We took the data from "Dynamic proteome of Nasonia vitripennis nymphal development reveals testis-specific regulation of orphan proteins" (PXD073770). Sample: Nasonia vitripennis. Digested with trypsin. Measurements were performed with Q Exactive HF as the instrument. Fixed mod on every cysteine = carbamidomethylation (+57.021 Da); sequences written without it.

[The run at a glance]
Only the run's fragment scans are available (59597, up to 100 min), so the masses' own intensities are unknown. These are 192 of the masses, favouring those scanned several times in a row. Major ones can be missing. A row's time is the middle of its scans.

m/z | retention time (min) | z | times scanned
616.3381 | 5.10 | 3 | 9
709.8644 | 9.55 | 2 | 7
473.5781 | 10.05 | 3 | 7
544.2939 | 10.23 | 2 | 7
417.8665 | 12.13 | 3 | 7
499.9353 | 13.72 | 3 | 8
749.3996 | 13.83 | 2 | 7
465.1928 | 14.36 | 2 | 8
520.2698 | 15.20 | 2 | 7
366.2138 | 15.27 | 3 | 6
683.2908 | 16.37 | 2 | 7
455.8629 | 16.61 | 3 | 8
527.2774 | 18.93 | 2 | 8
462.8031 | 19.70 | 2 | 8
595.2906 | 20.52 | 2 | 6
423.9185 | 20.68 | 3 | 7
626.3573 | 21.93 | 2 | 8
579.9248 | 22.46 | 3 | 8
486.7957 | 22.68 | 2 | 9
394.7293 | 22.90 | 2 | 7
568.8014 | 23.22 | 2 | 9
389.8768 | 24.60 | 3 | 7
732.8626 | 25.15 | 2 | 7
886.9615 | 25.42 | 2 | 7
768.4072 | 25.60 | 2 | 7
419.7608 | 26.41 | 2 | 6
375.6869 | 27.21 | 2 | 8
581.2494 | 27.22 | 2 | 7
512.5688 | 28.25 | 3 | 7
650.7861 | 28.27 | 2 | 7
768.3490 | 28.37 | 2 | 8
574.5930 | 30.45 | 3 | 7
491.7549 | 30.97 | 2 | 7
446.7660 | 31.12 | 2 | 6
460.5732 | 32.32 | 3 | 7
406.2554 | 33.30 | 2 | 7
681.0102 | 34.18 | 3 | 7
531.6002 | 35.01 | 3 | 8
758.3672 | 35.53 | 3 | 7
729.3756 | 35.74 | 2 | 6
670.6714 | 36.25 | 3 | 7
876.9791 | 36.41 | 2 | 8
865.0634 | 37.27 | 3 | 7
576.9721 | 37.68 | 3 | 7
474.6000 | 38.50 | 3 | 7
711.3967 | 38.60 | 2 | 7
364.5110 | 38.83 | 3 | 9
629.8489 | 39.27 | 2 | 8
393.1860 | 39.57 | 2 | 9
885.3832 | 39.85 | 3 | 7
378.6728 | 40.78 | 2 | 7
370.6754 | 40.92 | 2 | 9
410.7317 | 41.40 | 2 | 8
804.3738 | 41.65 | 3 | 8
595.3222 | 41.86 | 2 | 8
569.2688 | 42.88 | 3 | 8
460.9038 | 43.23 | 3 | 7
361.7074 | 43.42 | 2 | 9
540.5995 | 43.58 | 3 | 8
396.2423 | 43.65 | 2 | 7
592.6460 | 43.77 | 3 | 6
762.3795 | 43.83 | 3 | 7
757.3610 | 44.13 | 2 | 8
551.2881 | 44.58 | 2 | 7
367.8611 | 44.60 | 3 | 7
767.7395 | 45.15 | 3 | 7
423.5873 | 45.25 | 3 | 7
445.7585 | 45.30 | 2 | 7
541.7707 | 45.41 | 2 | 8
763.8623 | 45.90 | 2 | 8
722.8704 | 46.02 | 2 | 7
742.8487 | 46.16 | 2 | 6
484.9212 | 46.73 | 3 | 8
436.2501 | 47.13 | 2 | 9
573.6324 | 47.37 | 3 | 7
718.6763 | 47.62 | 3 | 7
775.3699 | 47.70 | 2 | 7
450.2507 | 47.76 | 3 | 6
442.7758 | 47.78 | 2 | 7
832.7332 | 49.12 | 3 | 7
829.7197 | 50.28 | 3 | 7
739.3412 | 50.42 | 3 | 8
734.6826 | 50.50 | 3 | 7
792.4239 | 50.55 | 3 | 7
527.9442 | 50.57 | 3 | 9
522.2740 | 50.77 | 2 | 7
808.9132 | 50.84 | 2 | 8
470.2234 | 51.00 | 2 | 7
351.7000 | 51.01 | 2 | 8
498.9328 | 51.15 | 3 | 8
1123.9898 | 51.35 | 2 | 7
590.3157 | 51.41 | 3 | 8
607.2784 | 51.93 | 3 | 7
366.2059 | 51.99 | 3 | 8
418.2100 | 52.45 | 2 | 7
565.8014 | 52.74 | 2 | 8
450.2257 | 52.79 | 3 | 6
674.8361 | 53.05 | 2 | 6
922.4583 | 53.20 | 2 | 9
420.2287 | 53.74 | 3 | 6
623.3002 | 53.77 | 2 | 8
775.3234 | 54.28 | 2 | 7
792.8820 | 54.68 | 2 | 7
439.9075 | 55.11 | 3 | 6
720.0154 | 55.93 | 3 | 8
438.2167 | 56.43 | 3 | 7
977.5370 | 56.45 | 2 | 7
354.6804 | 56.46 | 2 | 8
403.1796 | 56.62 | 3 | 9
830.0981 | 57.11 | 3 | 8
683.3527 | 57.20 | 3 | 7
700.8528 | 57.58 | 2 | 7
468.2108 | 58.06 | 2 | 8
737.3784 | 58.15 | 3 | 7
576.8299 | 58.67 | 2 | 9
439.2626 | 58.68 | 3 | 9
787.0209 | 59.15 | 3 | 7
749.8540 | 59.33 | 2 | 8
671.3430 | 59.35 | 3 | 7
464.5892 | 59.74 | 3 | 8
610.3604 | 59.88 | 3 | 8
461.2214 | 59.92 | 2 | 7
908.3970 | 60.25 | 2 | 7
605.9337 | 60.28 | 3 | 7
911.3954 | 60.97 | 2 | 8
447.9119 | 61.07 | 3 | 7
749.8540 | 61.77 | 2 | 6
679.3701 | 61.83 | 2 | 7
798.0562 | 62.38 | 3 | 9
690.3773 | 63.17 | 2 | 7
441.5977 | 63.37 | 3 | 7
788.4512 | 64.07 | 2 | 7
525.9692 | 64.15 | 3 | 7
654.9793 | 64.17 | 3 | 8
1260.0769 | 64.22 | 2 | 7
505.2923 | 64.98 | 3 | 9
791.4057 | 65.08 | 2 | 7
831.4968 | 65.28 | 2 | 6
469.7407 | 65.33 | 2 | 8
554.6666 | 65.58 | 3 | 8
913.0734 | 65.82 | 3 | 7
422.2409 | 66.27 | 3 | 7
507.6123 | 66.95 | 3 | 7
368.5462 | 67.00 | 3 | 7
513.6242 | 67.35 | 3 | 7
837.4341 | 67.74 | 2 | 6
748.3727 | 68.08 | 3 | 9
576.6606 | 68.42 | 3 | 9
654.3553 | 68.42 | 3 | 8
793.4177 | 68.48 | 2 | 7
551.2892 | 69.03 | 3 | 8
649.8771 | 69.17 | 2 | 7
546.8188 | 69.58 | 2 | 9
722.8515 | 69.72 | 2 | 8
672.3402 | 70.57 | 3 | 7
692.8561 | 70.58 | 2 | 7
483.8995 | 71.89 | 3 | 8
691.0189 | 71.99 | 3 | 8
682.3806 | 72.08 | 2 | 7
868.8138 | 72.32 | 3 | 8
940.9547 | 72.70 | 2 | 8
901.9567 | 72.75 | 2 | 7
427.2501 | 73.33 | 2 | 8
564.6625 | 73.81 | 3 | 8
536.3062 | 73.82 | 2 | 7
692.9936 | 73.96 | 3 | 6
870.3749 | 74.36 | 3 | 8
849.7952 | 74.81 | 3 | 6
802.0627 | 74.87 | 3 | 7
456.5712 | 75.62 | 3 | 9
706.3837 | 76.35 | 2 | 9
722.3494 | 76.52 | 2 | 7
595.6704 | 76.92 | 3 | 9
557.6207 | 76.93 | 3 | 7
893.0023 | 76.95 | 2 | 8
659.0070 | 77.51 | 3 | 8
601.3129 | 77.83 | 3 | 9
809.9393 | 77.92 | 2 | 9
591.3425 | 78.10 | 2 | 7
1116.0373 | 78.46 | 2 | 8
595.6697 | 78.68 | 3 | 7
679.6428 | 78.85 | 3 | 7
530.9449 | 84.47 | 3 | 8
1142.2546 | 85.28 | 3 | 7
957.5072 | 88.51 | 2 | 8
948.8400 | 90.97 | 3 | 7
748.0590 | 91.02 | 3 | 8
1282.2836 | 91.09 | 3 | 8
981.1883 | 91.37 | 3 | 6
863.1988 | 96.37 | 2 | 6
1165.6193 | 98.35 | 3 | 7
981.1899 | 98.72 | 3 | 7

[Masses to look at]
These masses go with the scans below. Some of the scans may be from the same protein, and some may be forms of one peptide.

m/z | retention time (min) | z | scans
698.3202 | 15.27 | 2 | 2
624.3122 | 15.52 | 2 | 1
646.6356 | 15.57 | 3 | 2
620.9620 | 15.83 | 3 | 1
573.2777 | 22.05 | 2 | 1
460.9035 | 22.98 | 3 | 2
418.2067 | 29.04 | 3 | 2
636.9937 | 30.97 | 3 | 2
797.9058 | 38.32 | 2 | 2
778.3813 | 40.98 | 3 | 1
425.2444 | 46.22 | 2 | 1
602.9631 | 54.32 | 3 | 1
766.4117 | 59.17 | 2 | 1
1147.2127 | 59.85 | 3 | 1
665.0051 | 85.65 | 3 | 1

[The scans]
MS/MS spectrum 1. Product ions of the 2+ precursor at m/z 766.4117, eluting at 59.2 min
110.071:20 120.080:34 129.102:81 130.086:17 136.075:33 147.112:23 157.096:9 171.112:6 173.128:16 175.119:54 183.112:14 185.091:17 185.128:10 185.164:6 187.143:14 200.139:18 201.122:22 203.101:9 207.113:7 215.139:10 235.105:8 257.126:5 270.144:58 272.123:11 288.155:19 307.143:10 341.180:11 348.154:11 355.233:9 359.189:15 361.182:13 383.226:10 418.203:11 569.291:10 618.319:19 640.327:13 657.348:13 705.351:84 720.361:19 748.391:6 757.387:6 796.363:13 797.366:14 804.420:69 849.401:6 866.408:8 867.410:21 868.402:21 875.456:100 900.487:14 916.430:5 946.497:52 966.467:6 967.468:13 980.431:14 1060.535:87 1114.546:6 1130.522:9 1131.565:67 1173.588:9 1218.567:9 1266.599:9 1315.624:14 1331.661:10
First choice: LSSLANAAVSSIQDR
Posterior probability: 90%
Protein: Arf-GAP domain-containing protein (100119166, A0A7M7IPK8)
Matched peaks: 875.46 -> y8 | 1060.54 -> y10 | 705.35 -> y6 | 804.42 -> y7 | 1131.57 -> y11 | 270.14 -> b3-H2O | 175.12 -> y1 | 946.50 -> y9 | 201.12 -> b2 | 288.16 -> b3 | 618.32 -> y5 | 173.13 -> a2 | 359.19 -> int(SSLA) | 183.11 -> b2-H2O | 640.33 -> b7-NH3 | 657.35 -> b7 | 418.20 -> y3 | 569.29 -> b6-NH3 | 383.23 -> b4-H2O | 185.13 -> int(LA) | 171.11 -> int(AV) | 1114.55 -> y11-NH3 | 257.13 -> int(ANA)

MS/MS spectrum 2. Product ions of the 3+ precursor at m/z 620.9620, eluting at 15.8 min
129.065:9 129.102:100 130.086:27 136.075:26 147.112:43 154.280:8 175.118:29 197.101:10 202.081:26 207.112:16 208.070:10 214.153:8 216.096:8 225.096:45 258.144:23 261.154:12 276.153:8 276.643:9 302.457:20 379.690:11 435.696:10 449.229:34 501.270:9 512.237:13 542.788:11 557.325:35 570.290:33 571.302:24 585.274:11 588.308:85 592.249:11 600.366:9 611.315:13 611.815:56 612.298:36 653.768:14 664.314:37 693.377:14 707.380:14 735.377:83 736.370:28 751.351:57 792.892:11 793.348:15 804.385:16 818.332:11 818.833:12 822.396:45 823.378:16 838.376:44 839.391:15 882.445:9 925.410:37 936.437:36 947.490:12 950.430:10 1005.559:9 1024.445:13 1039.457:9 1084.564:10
First choice: RGVTSSFSNSSSSQSTNK
Posterior probability: 99%
Protein: Arf-GAP domain-containing protein (100119166, A0A7M7IPK8)
Matched peaks: 129.10 -> y1-H2O | 588.31 -> b6 | 735.38 -> b7 | 751.35 -> y7 | 822.40 -> b8 | 838.38 -> y8 | 147.11 -> y1 | 664.31 -> y6 | 925.41 -> y9 | 936.44 -> b9 | 449.23 -> y4 | 570.29 -> b6-H2O | 130.09 -> y1-NH3 | 202.08 -> int(SN) | 804.39 -> b8-H2O | 512.24 -> b10++ | 261.15 -> y2 | 197.10 -> b2-NH3 | 1039.46 -> y10 | 501.27 -> b5 | 216.10 -> int(SQ)

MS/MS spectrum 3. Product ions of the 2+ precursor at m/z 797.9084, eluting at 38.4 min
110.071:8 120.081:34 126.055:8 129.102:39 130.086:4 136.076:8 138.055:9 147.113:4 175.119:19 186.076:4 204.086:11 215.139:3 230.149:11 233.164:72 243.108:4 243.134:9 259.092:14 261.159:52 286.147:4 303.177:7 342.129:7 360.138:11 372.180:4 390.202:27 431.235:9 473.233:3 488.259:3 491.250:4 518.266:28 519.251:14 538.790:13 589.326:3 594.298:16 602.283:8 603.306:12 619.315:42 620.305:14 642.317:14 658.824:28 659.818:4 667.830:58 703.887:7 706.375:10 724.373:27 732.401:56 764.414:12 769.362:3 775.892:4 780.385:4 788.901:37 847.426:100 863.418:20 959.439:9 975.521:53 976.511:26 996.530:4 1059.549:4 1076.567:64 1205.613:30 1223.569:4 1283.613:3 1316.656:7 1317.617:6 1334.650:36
First choice: FLEETKDLTSQQR
Posterior probability: 99%
Protein: Ubiquitin carboxyl-terminal hydrolase (100118820, A0A7M7TE66)
Matched peaks: 847.43 -> y7 | 233.16 -> a2 | 1076.57 -> y9 | 667.83 -> y11++ | 732.40 -> y6 | 975.52 -> y8 | 261.16 -> b2 | 619.32 -> y5 | 788.90 -> prec-H2O++ | 1334.65 -> y11 | 120.08 -> F immonium | 1205.61 -> y10 | 658.82 -> y11-H2O++ | 518.27 -> y4 | 724.37 -> y12++ | 390.20 -> b3 | 863.42 -> b7 | 175.12 -> y1 | 594.30 -> y10-H2O++ | 519.25 -> b4 | 259.09 -> int(EE) | 538.79 -> y9++ | 603.31 -> y10++ | 360.14 -> int(EET) | 230.15 -> int(TK) | 431.24 -> y3 | 243.13 -> int(LE) | 602.28 -> b5-H2O | 303.18 -> y2 | 1316.66 -> y11-H2O | 342.13 -> int(EET-H2O) | 1317.62 -> y11-NH3 | 286.15 -> y2-NH3 | 491.25 -> a4 | 215.14 -> int(LT) | 488.26 -> y8++

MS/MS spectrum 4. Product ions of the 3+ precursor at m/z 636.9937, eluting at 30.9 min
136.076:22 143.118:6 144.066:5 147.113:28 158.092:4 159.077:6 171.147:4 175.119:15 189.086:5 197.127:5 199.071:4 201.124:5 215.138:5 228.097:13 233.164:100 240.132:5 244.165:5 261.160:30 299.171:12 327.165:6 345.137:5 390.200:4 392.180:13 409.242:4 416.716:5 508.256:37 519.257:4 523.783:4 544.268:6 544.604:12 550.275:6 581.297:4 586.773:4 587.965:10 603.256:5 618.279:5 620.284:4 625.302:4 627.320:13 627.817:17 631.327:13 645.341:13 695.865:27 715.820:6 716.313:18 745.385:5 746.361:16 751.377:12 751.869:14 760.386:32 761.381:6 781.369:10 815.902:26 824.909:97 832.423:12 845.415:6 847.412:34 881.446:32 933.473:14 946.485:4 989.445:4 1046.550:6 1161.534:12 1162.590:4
Compared with scan 3, the neutral mass is about 314.16 Da heavier. Shared peaks include that scan's b2 and b3. Moved by the same mass, divided by the ion's charge: scan 3's y3 to 745.39 (y6 here), y4 to 832.42 (y7 here), y5 to 933.47 (y8 here), y6 to 1046.55 (y9 here), y8++ to 645.34 (y11++ here).
First choice: FLEETKDLTSQQRGEK
Posterior probability: 99%
Protein: Ubiquitin carboxyl-terminal hydrolase (100118820, A0A7M7TE66)
Matched peaks: 233.16 -> a2 | 824.91 -> y14++ | 881.45 -> y15++ | 760.39 -> y13++ | 261.16 -> b2 | 147.11 -> y1 | 695.87 -> y12++ | 815.90 -> y14-H2O++ | 933.47 -> y8 | 751.87 -> y13-NH3++ | 631.33 -> prec-NH3+++ | 645.34 -> y11++ | 832.42 -> y7 | 751.38 -> y13-H2O++ | 587.97 -> y15+++ | 550.28 -> y14+++ | 845.42 -> b7-H2O | 1046.55 -> y9 | 215.14 -> int(LT) | 745.39 -> y6 | 197.13 -> int(LT-H2O) | 189.09 -> int(TS) | 416.72 -> y7++ | 620.28 -> b5 | 581.30 -> y10++ | 390.20 -> b3 | 523.78 -> y9++

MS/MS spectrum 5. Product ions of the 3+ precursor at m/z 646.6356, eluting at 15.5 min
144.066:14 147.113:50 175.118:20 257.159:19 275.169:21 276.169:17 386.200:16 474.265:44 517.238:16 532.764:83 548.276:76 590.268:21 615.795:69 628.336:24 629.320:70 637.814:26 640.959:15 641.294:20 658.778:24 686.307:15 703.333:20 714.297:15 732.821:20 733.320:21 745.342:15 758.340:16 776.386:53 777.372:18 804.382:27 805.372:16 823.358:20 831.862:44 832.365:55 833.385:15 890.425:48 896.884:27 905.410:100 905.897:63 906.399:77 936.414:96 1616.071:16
First choice: KFFAQHNCTTNDAQQK
Posterior probability: 99%
Protein: Arf-GAP domain-containing protein (100119166, A0A7M7IPK8)
Matched peaks: 905.41 -> y15++ | 832.37 -> b14++ | 147.11 -> y1 | 831.86 -> y14++ | 474.27 -> y4 | 804.38 -> y7 | 896.88 -> y15-NH3++ | 658.78 -> y11++ | 275.17 -> y2 | 590.27 -> y10++ | 733.32 -> b12++ M+1 | 641.29 -> prec-NH3+++ M+1 | 703.33 -> y6 | 823.36 -> b14-H2O++ | 732.82 -> b12++ | 257.16 -> y2-H2O | 276.17 -> b2 | 386.20 -> y3-NH3 | 517.24 -> b8++ | 758.34 -> y13++ | 640.96 -> prec-NH3+++ | 714.30 -> y12-NH3++ | 686.31 -> y6-NH3

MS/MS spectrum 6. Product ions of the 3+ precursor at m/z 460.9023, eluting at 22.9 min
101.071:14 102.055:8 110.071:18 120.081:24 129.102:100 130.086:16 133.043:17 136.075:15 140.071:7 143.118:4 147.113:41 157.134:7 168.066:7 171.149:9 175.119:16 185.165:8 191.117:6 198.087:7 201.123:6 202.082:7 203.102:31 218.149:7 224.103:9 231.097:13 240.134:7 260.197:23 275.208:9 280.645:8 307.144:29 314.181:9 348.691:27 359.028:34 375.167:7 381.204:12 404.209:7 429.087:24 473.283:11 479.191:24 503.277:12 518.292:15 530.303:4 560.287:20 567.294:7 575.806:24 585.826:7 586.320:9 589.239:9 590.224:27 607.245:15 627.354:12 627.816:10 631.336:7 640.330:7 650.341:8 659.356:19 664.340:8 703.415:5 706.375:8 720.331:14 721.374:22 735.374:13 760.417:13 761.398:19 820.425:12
First choice: TEDFKNELEKK
Posterior probability: 90%
Protein: Ubiquitin carboxyl-terminal hydrolase (100118820, A0A7M7TE66)
Matched peaks: 129.10 -> y1-H2O | 147.11 -> y1 | 203.10 -> a2 | 120.08 -> F immonium | 575.81 -> y9++ | 130.09 -> y1-NH3 | 518.29 -> y8++ | 760.42 -> y6 | 231.10 -> b2 | 275.21 -> y2 | 102.06 -> E immonium | 640.33 -> y10++ | 567.29 -> y9-NH3++

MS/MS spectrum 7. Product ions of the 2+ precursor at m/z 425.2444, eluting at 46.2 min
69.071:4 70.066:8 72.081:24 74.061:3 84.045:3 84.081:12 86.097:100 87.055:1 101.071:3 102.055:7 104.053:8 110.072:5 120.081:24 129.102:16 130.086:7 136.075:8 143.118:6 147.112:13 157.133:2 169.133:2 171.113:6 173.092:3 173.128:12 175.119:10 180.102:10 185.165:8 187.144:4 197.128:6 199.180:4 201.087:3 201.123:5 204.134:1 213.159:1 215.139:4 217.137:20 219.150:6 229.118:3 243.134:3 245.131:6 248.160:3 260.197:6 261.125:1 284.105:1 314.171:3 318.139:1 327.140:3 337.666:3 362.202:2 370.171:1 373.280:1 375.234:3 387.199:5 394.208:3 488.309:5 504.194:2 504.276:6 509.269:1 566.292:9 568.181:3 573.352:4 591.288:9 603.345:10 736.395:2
First choice: LGIGFNTK
Posterior probability: 99%
Protein: Arf-GAP domain-containing protein (100119166, A0A7M7IPK8)
Matched peaks: 86.10 -> L/I immonium | 120.08 -> F immonium | 129.10 -> y1-H2O | 147.11 -> y1 | 84.08 -> K-NH3 immonium | 566.29 -> y5 | 130.09 -> y1-NH3 | 171.11 -> b2 | 143.12 -> a2 | 248.16 -> y2 | 74.06 -> T immonium | 362.20 -> y3 | 736.40 -> y7 | 87.06 -> N immonium | 509.27 -> y4

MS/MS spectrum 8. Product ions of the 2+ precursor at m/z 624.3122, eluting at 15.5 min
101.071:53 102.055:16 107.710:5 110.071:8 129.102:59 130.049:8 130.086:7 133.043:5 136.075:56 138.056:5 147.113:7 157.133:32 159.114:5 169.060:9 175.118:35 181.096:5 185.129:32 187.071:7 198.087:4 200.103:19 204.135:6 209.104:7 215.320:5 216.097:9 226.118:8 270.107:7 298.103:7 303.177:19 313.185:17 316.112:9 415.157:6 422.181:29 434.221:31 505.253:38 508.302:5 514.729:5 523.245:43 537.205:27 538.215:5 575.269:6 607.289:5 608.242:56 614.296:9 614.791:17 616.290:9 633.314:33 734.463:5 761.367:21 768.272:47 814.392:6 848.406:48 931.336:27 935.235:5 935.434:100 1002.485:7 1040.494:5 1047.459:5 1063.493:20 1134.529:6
First choice: LAQSSQQAMQR
Posterior probability: 99%
Protein: Arf-GAP domain-containing protein (100119166, A0A7M7IPK8)
Matched peaks: 935.43 -> y8 | 101.07 -> Q immonium | 848.41 -> y7 | 523.25 -> y9-H2O++ | 505.25 -> y4 | 175.12 -> y1 | 633.31 -> y5 | 157.13 -> a2 | 185.13 -> b2 | 434.22 -> y3 | 761.37 -> y6 | 1063.49 -> y9 | 200.10 -> int(AQ) | 303.18 -> y2 | 313.19 -> b3 | 216.10 -> int(QS) | 616.29 -> y5-NH3 | 814.39 -> b8 | 1134.53 -> y10 | 198.09 -> int(QS-H2O)

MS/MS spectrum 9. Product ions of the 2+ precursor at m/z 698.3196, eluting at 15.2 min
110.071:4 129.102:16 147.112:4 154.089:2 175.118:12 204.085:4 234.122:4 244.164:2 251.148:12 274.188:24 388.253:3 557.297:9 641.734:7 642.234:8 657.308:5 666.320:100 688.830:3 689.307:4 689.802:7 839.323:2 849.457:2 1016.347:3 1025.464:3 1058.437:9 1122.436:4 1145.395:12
First choice: EYM[Oxidation]NREPGEVR
Posterior probability: 90%
Protein: Ubiquitin carboxyl-terminal hydrolase (100118820, A0A7M7TE66)
Matched peaks: 175.12 -> y1 | 557.30 -> y5 | 1058.44 -> b9-CH4SO | 689.80 -> prec-NH3++ | 689.31 -> prec-H2O++ | 1122.44 -> b9 | 839.32 -> b6

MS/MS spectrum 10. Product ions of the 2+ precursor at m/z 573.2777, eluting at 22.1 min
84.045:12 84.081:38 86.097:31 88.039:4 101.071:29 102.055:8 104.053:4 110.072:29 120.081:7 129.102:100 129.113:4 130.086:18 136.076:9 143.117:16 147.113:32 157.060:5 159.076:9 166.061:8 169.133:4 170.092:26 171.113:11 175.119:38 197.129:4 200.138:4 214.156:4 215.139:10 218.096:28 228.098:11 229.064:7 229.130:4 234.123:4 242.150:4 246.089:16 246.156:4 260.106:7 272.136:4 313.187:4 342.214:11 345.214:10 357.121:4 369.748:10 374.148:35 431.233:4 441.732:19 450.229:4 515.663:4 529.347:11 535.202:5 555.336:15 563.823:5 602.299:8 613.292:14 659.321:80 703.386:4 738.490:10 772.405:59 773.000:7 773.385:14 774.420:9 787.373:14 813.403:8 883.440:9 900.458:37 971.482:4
First choice: NMQLGGNANAR
Posterior probability: 99%
Protein: Arf-GAP domain-containing protein (100119166, A0A7M7IPK8)
Matched peaks: 659.32 -> y7 | 772.41 -> y8 | 175.12 -> y1 | 900.46 -> y9 | 374.15 -> b3 | 86.10 -> L/I immonium | 101.07 -> Q immonium | 218.10 -> a2 | 246.09 -> b2 | 84.05 -> Q-NH3 immonium | 883.44 -> y9-NH3 | 602.30 -> y6 | 229.06 -> b2-NH3 | 357.12 -> b3-NH3 | 246.16 -> y2 | 431.23 -> y4 | 229.13 -> y2-NH3 | 104.05 -> M immonium | 129.11 -> R immonium

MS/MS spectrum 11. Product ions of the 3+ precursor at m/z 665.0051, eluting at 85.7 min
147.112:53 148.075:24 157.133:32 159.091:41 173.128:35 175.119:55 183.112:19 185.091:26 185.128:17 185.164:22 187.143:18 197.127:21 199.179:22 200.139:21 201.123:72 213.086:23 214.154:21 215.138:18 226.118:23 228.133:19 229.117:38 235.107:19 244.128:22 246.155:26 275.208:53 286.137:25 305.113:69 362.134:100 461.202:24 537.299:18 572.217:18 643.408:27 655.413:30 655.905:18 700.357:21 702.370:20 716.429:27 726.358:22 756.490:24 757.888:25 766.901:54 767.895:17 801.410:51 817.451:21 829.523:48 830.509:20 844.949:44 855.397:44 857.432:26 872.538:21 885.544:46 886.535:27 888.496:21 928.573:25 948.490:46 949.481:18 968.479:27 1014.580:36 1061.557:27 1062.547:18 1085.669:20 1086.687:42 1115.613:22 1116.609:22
First choice: no confident match

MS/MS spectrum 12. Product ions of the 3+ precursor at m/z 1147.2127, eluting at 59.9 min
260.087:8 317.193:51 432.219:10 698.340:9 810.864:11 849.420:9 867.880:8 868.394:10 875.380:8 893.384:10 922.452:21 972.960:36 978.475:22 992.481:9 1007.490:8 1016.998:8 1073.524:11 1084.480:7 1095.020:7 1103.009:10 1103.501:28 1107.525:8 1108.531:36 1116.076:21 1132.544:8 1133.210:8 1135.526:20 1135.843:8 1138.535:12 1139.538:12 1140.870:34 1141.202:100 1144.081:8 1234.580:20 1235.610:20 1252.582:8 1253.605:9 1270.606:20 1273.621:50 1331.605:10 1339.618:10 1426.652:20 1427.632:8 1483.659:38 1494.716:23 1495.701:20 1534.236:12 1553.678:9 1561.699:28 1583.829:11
First choice: DGSIYELDGRKPYPINHGSSNSETFLEDAAR picked at isotope +1
Posterior probability: 90%
Protein: Ubiquitin carboxyl-terminal hydrolase (100118820, A0A7M7TE66)
Matched peaks: 1141.20 -> prec-NH3+++ | 317.19 -> y3 | 1273.62 -> y23++ | 1483.66 -> y14 | 972.96 -> y18++ | 1108.53 -> y30+++ | 1140.87 -> prec-H2O+++ | 1561.70 -> b28++ | 1494.72 -> b13 | 978.48 -> b17++ | 922.45 -> y8 | 1426.65 -> y13 | 1234.58 -> y11-H2O | 1495.70 -> b27-NH3++ | 1139.54 -> y10 M+1 | 1138.54 -> y10 | 810.86 -> y15++ | 1339.62 -> y12 | 1103.01 -> y20++ | 893.38 -> b8 | 432.22 -> y4 | 867.88 -> y16++ | 1252.58 -> y11 | 260.09 -> b3 | 875.38 -> b8-H2O

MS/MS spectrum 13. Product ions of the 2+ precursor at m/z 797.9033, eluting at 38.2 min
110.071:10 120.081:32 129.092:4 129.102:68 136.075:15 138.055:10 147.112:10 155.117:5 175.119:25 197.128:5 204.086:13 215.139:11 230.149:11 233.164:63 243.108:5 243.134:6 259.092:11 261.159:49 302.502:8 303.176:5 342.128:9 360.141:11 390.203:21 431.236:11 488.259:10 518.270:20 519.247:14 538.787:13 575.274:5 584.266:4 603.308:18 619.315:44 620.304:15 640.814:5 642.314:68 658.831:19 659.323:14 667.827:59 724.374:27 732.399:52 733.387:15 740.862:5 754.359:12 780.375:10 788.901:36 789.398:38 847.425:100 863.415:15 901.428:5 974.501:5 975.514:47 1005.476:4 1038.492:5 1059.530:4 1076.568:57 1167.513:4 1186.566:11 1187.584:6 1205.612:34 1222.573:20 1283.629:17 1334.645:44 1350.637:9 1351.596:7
Same precursor as scan 3 and at about the same time. Recurring here: that scan's y8++, y9, y9++, y10, y10++, y11, y11++ and y12++.
First choice: FLEETKDLTSQQR
Posterior probability: 90%
Protein: Ubiquitin carboxyl-terminal hydrolase (100118820, A0A7M7TE66)
Matched peaks: 847.43 -> y7 | 233.16 -> a2 | 667.83 -> y11++ | 1076.57 -> y9 | 732.40 -> y6 | 261.16 -> b2 | 975.51 -> y8 | 1334.65 -> y11 | 619.32 -> y5 | 789.40 -> prec-NH3++ | 788.90 -> prec-H2O++ | 1205.61 -> y10 | 120.08 -> F immonium | 724.37 -> y12++ | 175.12 -> y1 | 390.20 -> b3 | 518.27 -> y4 | 658.83 -> y11-H2O++ | 603.31 -> y10++ | 863.42 -> b7 | 519.25 -> b4 | 659.32 -> y11-NH3++ | 538.79 -> y9++ | 360.14 -> int(EET) | 431.24 -> y3 | 259.09 -> int(EE) | 230.15 -> int(TK) | 215.14 -> int(LT) | 488.26 -> y8++ | 342.13 -> int(EET-H2O) | 243.13 -> int(LE) | 197.13 -> int(LT-H2O) | 303.18 -> y2 | 1059.53 -> b9-H2O

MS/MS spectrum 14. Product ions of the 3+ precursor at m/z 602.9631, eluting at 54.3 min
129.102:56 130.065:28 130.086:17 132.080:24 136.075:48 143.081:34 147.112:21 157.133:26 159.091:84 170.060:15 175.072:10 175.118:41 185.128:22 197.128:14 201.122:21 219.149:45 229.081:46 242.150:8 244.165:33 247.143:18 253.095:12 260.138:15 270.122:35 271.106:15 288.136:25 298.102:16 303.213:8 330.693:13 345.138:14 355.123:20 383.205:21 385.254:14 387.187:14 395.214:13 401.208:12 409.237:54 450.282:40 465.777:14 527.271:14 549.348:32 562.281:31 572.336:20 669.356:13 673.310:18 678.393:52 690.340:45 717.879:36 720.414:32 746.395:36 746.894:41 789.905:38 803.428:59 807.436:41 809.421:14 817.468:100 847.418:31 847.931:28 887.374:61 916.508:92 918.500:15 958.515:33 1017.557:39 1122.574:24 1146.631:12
First choice: [Acetyl]-ADSGPSKSDIEEVFKR
Posterior probability: 90%
Protein: Arf-GAP domain-containing protein (100119166, A0A7M7IPK8)
Matched peaks: 887.37 -> b9 | 678.39 -> y5 | 229.08 -> b2 | 175.12 -> y1 | 807.44 -> y6 | 746.89 -> y13++ M+1 | 450.28 -> y3 | 789.91 -> y14++ | 717.88 -> y12++ | 746.40 -> y13++ | 549.35 -> y4 | 847.42 -> y15++ | 1122.57 -> y9 | 355.12 -> b4-H2O | 298.10 -> b3-H2O | 330.69 -> y5-H2O++ | 669.36 -> y11++ | 395.21 -> y6-H2O++ | 303.21 -> y2
Likely also present: AASDIAMTDLPPTHPIR, 3+, precursor 602.65. Ions: 143.08 -> b2 | 345.14 -> b4 | 385.25 -> y3 | 720.41 -> y6 | 817.47 -> y7

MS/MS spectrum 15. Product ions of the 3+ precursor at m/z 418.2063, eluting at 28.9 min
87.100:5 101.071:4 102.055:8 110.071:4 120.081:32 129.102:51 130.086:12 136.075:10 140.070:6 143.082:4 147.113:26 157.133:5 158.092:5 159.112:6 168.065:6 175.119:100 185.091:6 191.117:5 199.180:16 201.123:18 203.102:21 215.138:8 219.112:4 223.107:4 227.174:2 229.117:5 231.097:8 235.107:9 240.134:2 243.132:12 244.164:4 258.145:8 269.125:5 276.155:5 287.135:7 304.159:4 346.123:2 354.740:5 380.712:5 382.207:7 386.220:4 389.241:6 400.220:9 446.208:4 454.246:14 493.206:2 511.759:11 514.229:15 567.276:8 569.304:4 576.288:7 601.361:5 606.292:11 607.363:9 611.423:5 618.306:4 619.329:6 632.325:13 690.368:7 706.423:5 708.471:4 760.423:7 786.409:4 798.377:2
Relative to scan 6, the neutral mass is about 128.09 Da lighter. Recurring here: that scan's b2 and y1. Shifted by that mass, divided by the ion's charge: scan 6's y6 to 632.33 (y5 here), y8++ to 454.25 (y7++ here), y9++ to 511.76 (y8++ here).
First choice: TEDFKNELEK
Posterior probability: 99%
Protein: Ubiquitin carboxyl-terminal hydrolase (100118820, A0A7M7TE66)
Matched peaks: 129.10 -> y1-H2O | 120.08 -> F immonium | 147.11 -> y1 | 203.10 -> a2 | 454.25 -> y7++ | 632.33 -> y5 | 130.09 -> y1-NH3 | 511.76 -> y8++ | 258.15 -> y2-H2O | 231.10 -> b2 | 102.06 -> E immonium | 567.28 -> y9-H2O++ | 760.42 -> y6 | 389.24 -> y3 | 276.16 -> y2 | 380.71 -> y6++ | 346.12 -> b3

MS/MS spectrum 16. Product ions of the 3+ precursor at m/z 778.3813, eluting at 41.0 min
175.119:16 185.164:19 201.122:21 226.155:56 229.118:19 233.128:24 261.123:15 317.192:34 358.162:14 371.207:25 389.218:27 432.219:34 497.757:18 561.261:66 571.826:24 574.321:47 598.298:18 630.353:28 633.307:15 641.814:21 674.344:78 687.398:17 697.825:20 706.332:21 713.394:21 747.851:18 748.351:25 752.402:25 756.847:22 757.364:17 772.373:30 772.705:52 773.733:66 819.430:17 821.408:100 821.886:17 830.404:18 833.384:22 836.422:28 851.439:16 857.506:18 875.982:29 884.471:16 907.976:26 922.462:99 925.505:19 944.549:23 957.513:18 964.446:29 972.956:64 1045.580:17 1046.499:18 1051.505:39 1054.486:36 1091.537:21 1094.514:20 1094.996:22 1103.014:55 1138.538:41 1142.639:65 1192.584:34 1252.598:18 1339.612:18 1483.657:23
First choice: KPYPINHGSSNSETFLEDAAR
Posterior probability: 90%
Protein: Ubiquitin carboxyl-terminal hydrolase (100118820, A0A7M7TE66)
Matched peaks: 821.41 -> y7 | 922.46 -> y8 | 674.34 -> y6 | 561.26 -> y5 | 972.96 -> y18++ | 226.16 -> b2 | 1103.01 -> y20++ | 772.71 -> prec-NH3+++ | 1138.54 -> y10 | 1051.51 -> y9 | 1054.49 -> y19++ | 432.22 -> y4 | 317.19 -> y3 | 772.37 -> prec-H2O+++ | 964.45 -> y18-NH3++ | 389.22 -> b3 | 748.35 -> b14-NH3++ | 371.21 -> b3-H2O | 233.13 -> int(PY-CO) | 1483.66 -> y14 | 756.85 -> b14++ | 641.81 -> b12++ | 713.39 -> b6 | 706.33 -> b13++ | 697.83 -> b13-NH3++ | 497.76 -> b9++ | 598.30 -> b11++ | 747.85 -> b14-H2O++ | 1339.61 -> y12 | 821.89 -> b15-NH3++ | 175.12 -> y1 | 261.12 -> int(PY) | 358.16 -> int(LED)

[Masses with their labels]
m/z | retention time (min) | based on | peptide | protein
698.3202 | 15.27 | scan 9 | EYM[Oxidation]NREPGEVR | Ubiquitin carboxyl-terminal hydrolase (A0A7M7TE66)
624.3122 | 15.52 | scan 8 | LAQSSQQAMQR | Arf-GAP domain-containing protein (A0A7M7IPK8)
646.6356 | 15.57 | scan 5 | KFFAQHNCTTNDAQQK | Arf-GAP domain-containing protein (A0A7M7IPK8)
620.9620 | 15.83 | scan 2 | RGVTSSFSNSSSSQSTNK | Arf-GAP domain-containing protein (A0A7M7IPK8)
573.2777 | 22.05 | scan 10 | NMQLGGNANAR | Arf-GAP domain-containing protein (A0A7M7IPK8)
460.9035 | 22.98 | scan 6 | TEDFKNELEKK | Ubiquitin carboxyl-terminal hydrolase (A0A7M7TE66)
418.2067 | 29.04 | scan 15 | TEDFKNELEK | Ubiquitin carboxyl-terminal hydrolase (A0A7M7TE66)
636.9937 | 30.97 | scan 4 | FLEETKDLTSQQRGEK | Ubiquitin carboxyl-terminal hydrolase (A0A7M7TE66)
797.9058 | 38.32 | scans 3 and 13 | FLEETKDLTSQQR | Ubiquitin carboxyl-terminal hydrolase (A0A7M7TE66)
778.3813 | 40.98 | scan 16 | KPYPINHGSSNSETFLEDAAR | Ubiquitin carboxyl-terminal hydrolase (A0A7M7TE66)
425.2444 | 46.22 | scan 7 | LGIGFNTK | Arf-GAP domain-containing protein (A0A7M7IPK8)
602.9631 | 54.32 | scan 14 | [Acetyl]-ADSGPSKSDIEEVFKR | Arf-GAP domain-containing protein (A0A7M7IPK8)
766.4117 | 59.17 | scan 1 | LSSLANAAVSSIQDR | Arf-GAP domain-containing protein (A0A7M7IPK8)
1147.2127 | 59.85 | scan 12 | DGSIYELDGRKPYPINHGSSNSETFLEDAAR picked at isotope +1 | Ubiquitin carboxyl-terminal hydrolase (A0A7M7TE66)
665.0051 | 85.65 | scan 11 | unknown | -

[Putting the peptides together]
- Scans 1, 2, 5, 7, 8, 10 and 14: 7 peptides of Arf-GAP domain-containing protein (100119166, A0A7M7IPK8). These scans cover residues 2-17, 80-106, 119-129, 333-340, 423-440 and 551-565 of its 568 residues.
- Scans 3, 4, 6, 9, 12, 13, 15 and 16: 7 peptides of Ubiquitin carboxyl-terminal hydrolase (100118820, A0A7M7TE66). These scans cover residues 59-69, 117-132, 172-202 and 206-216 of its 226 residues.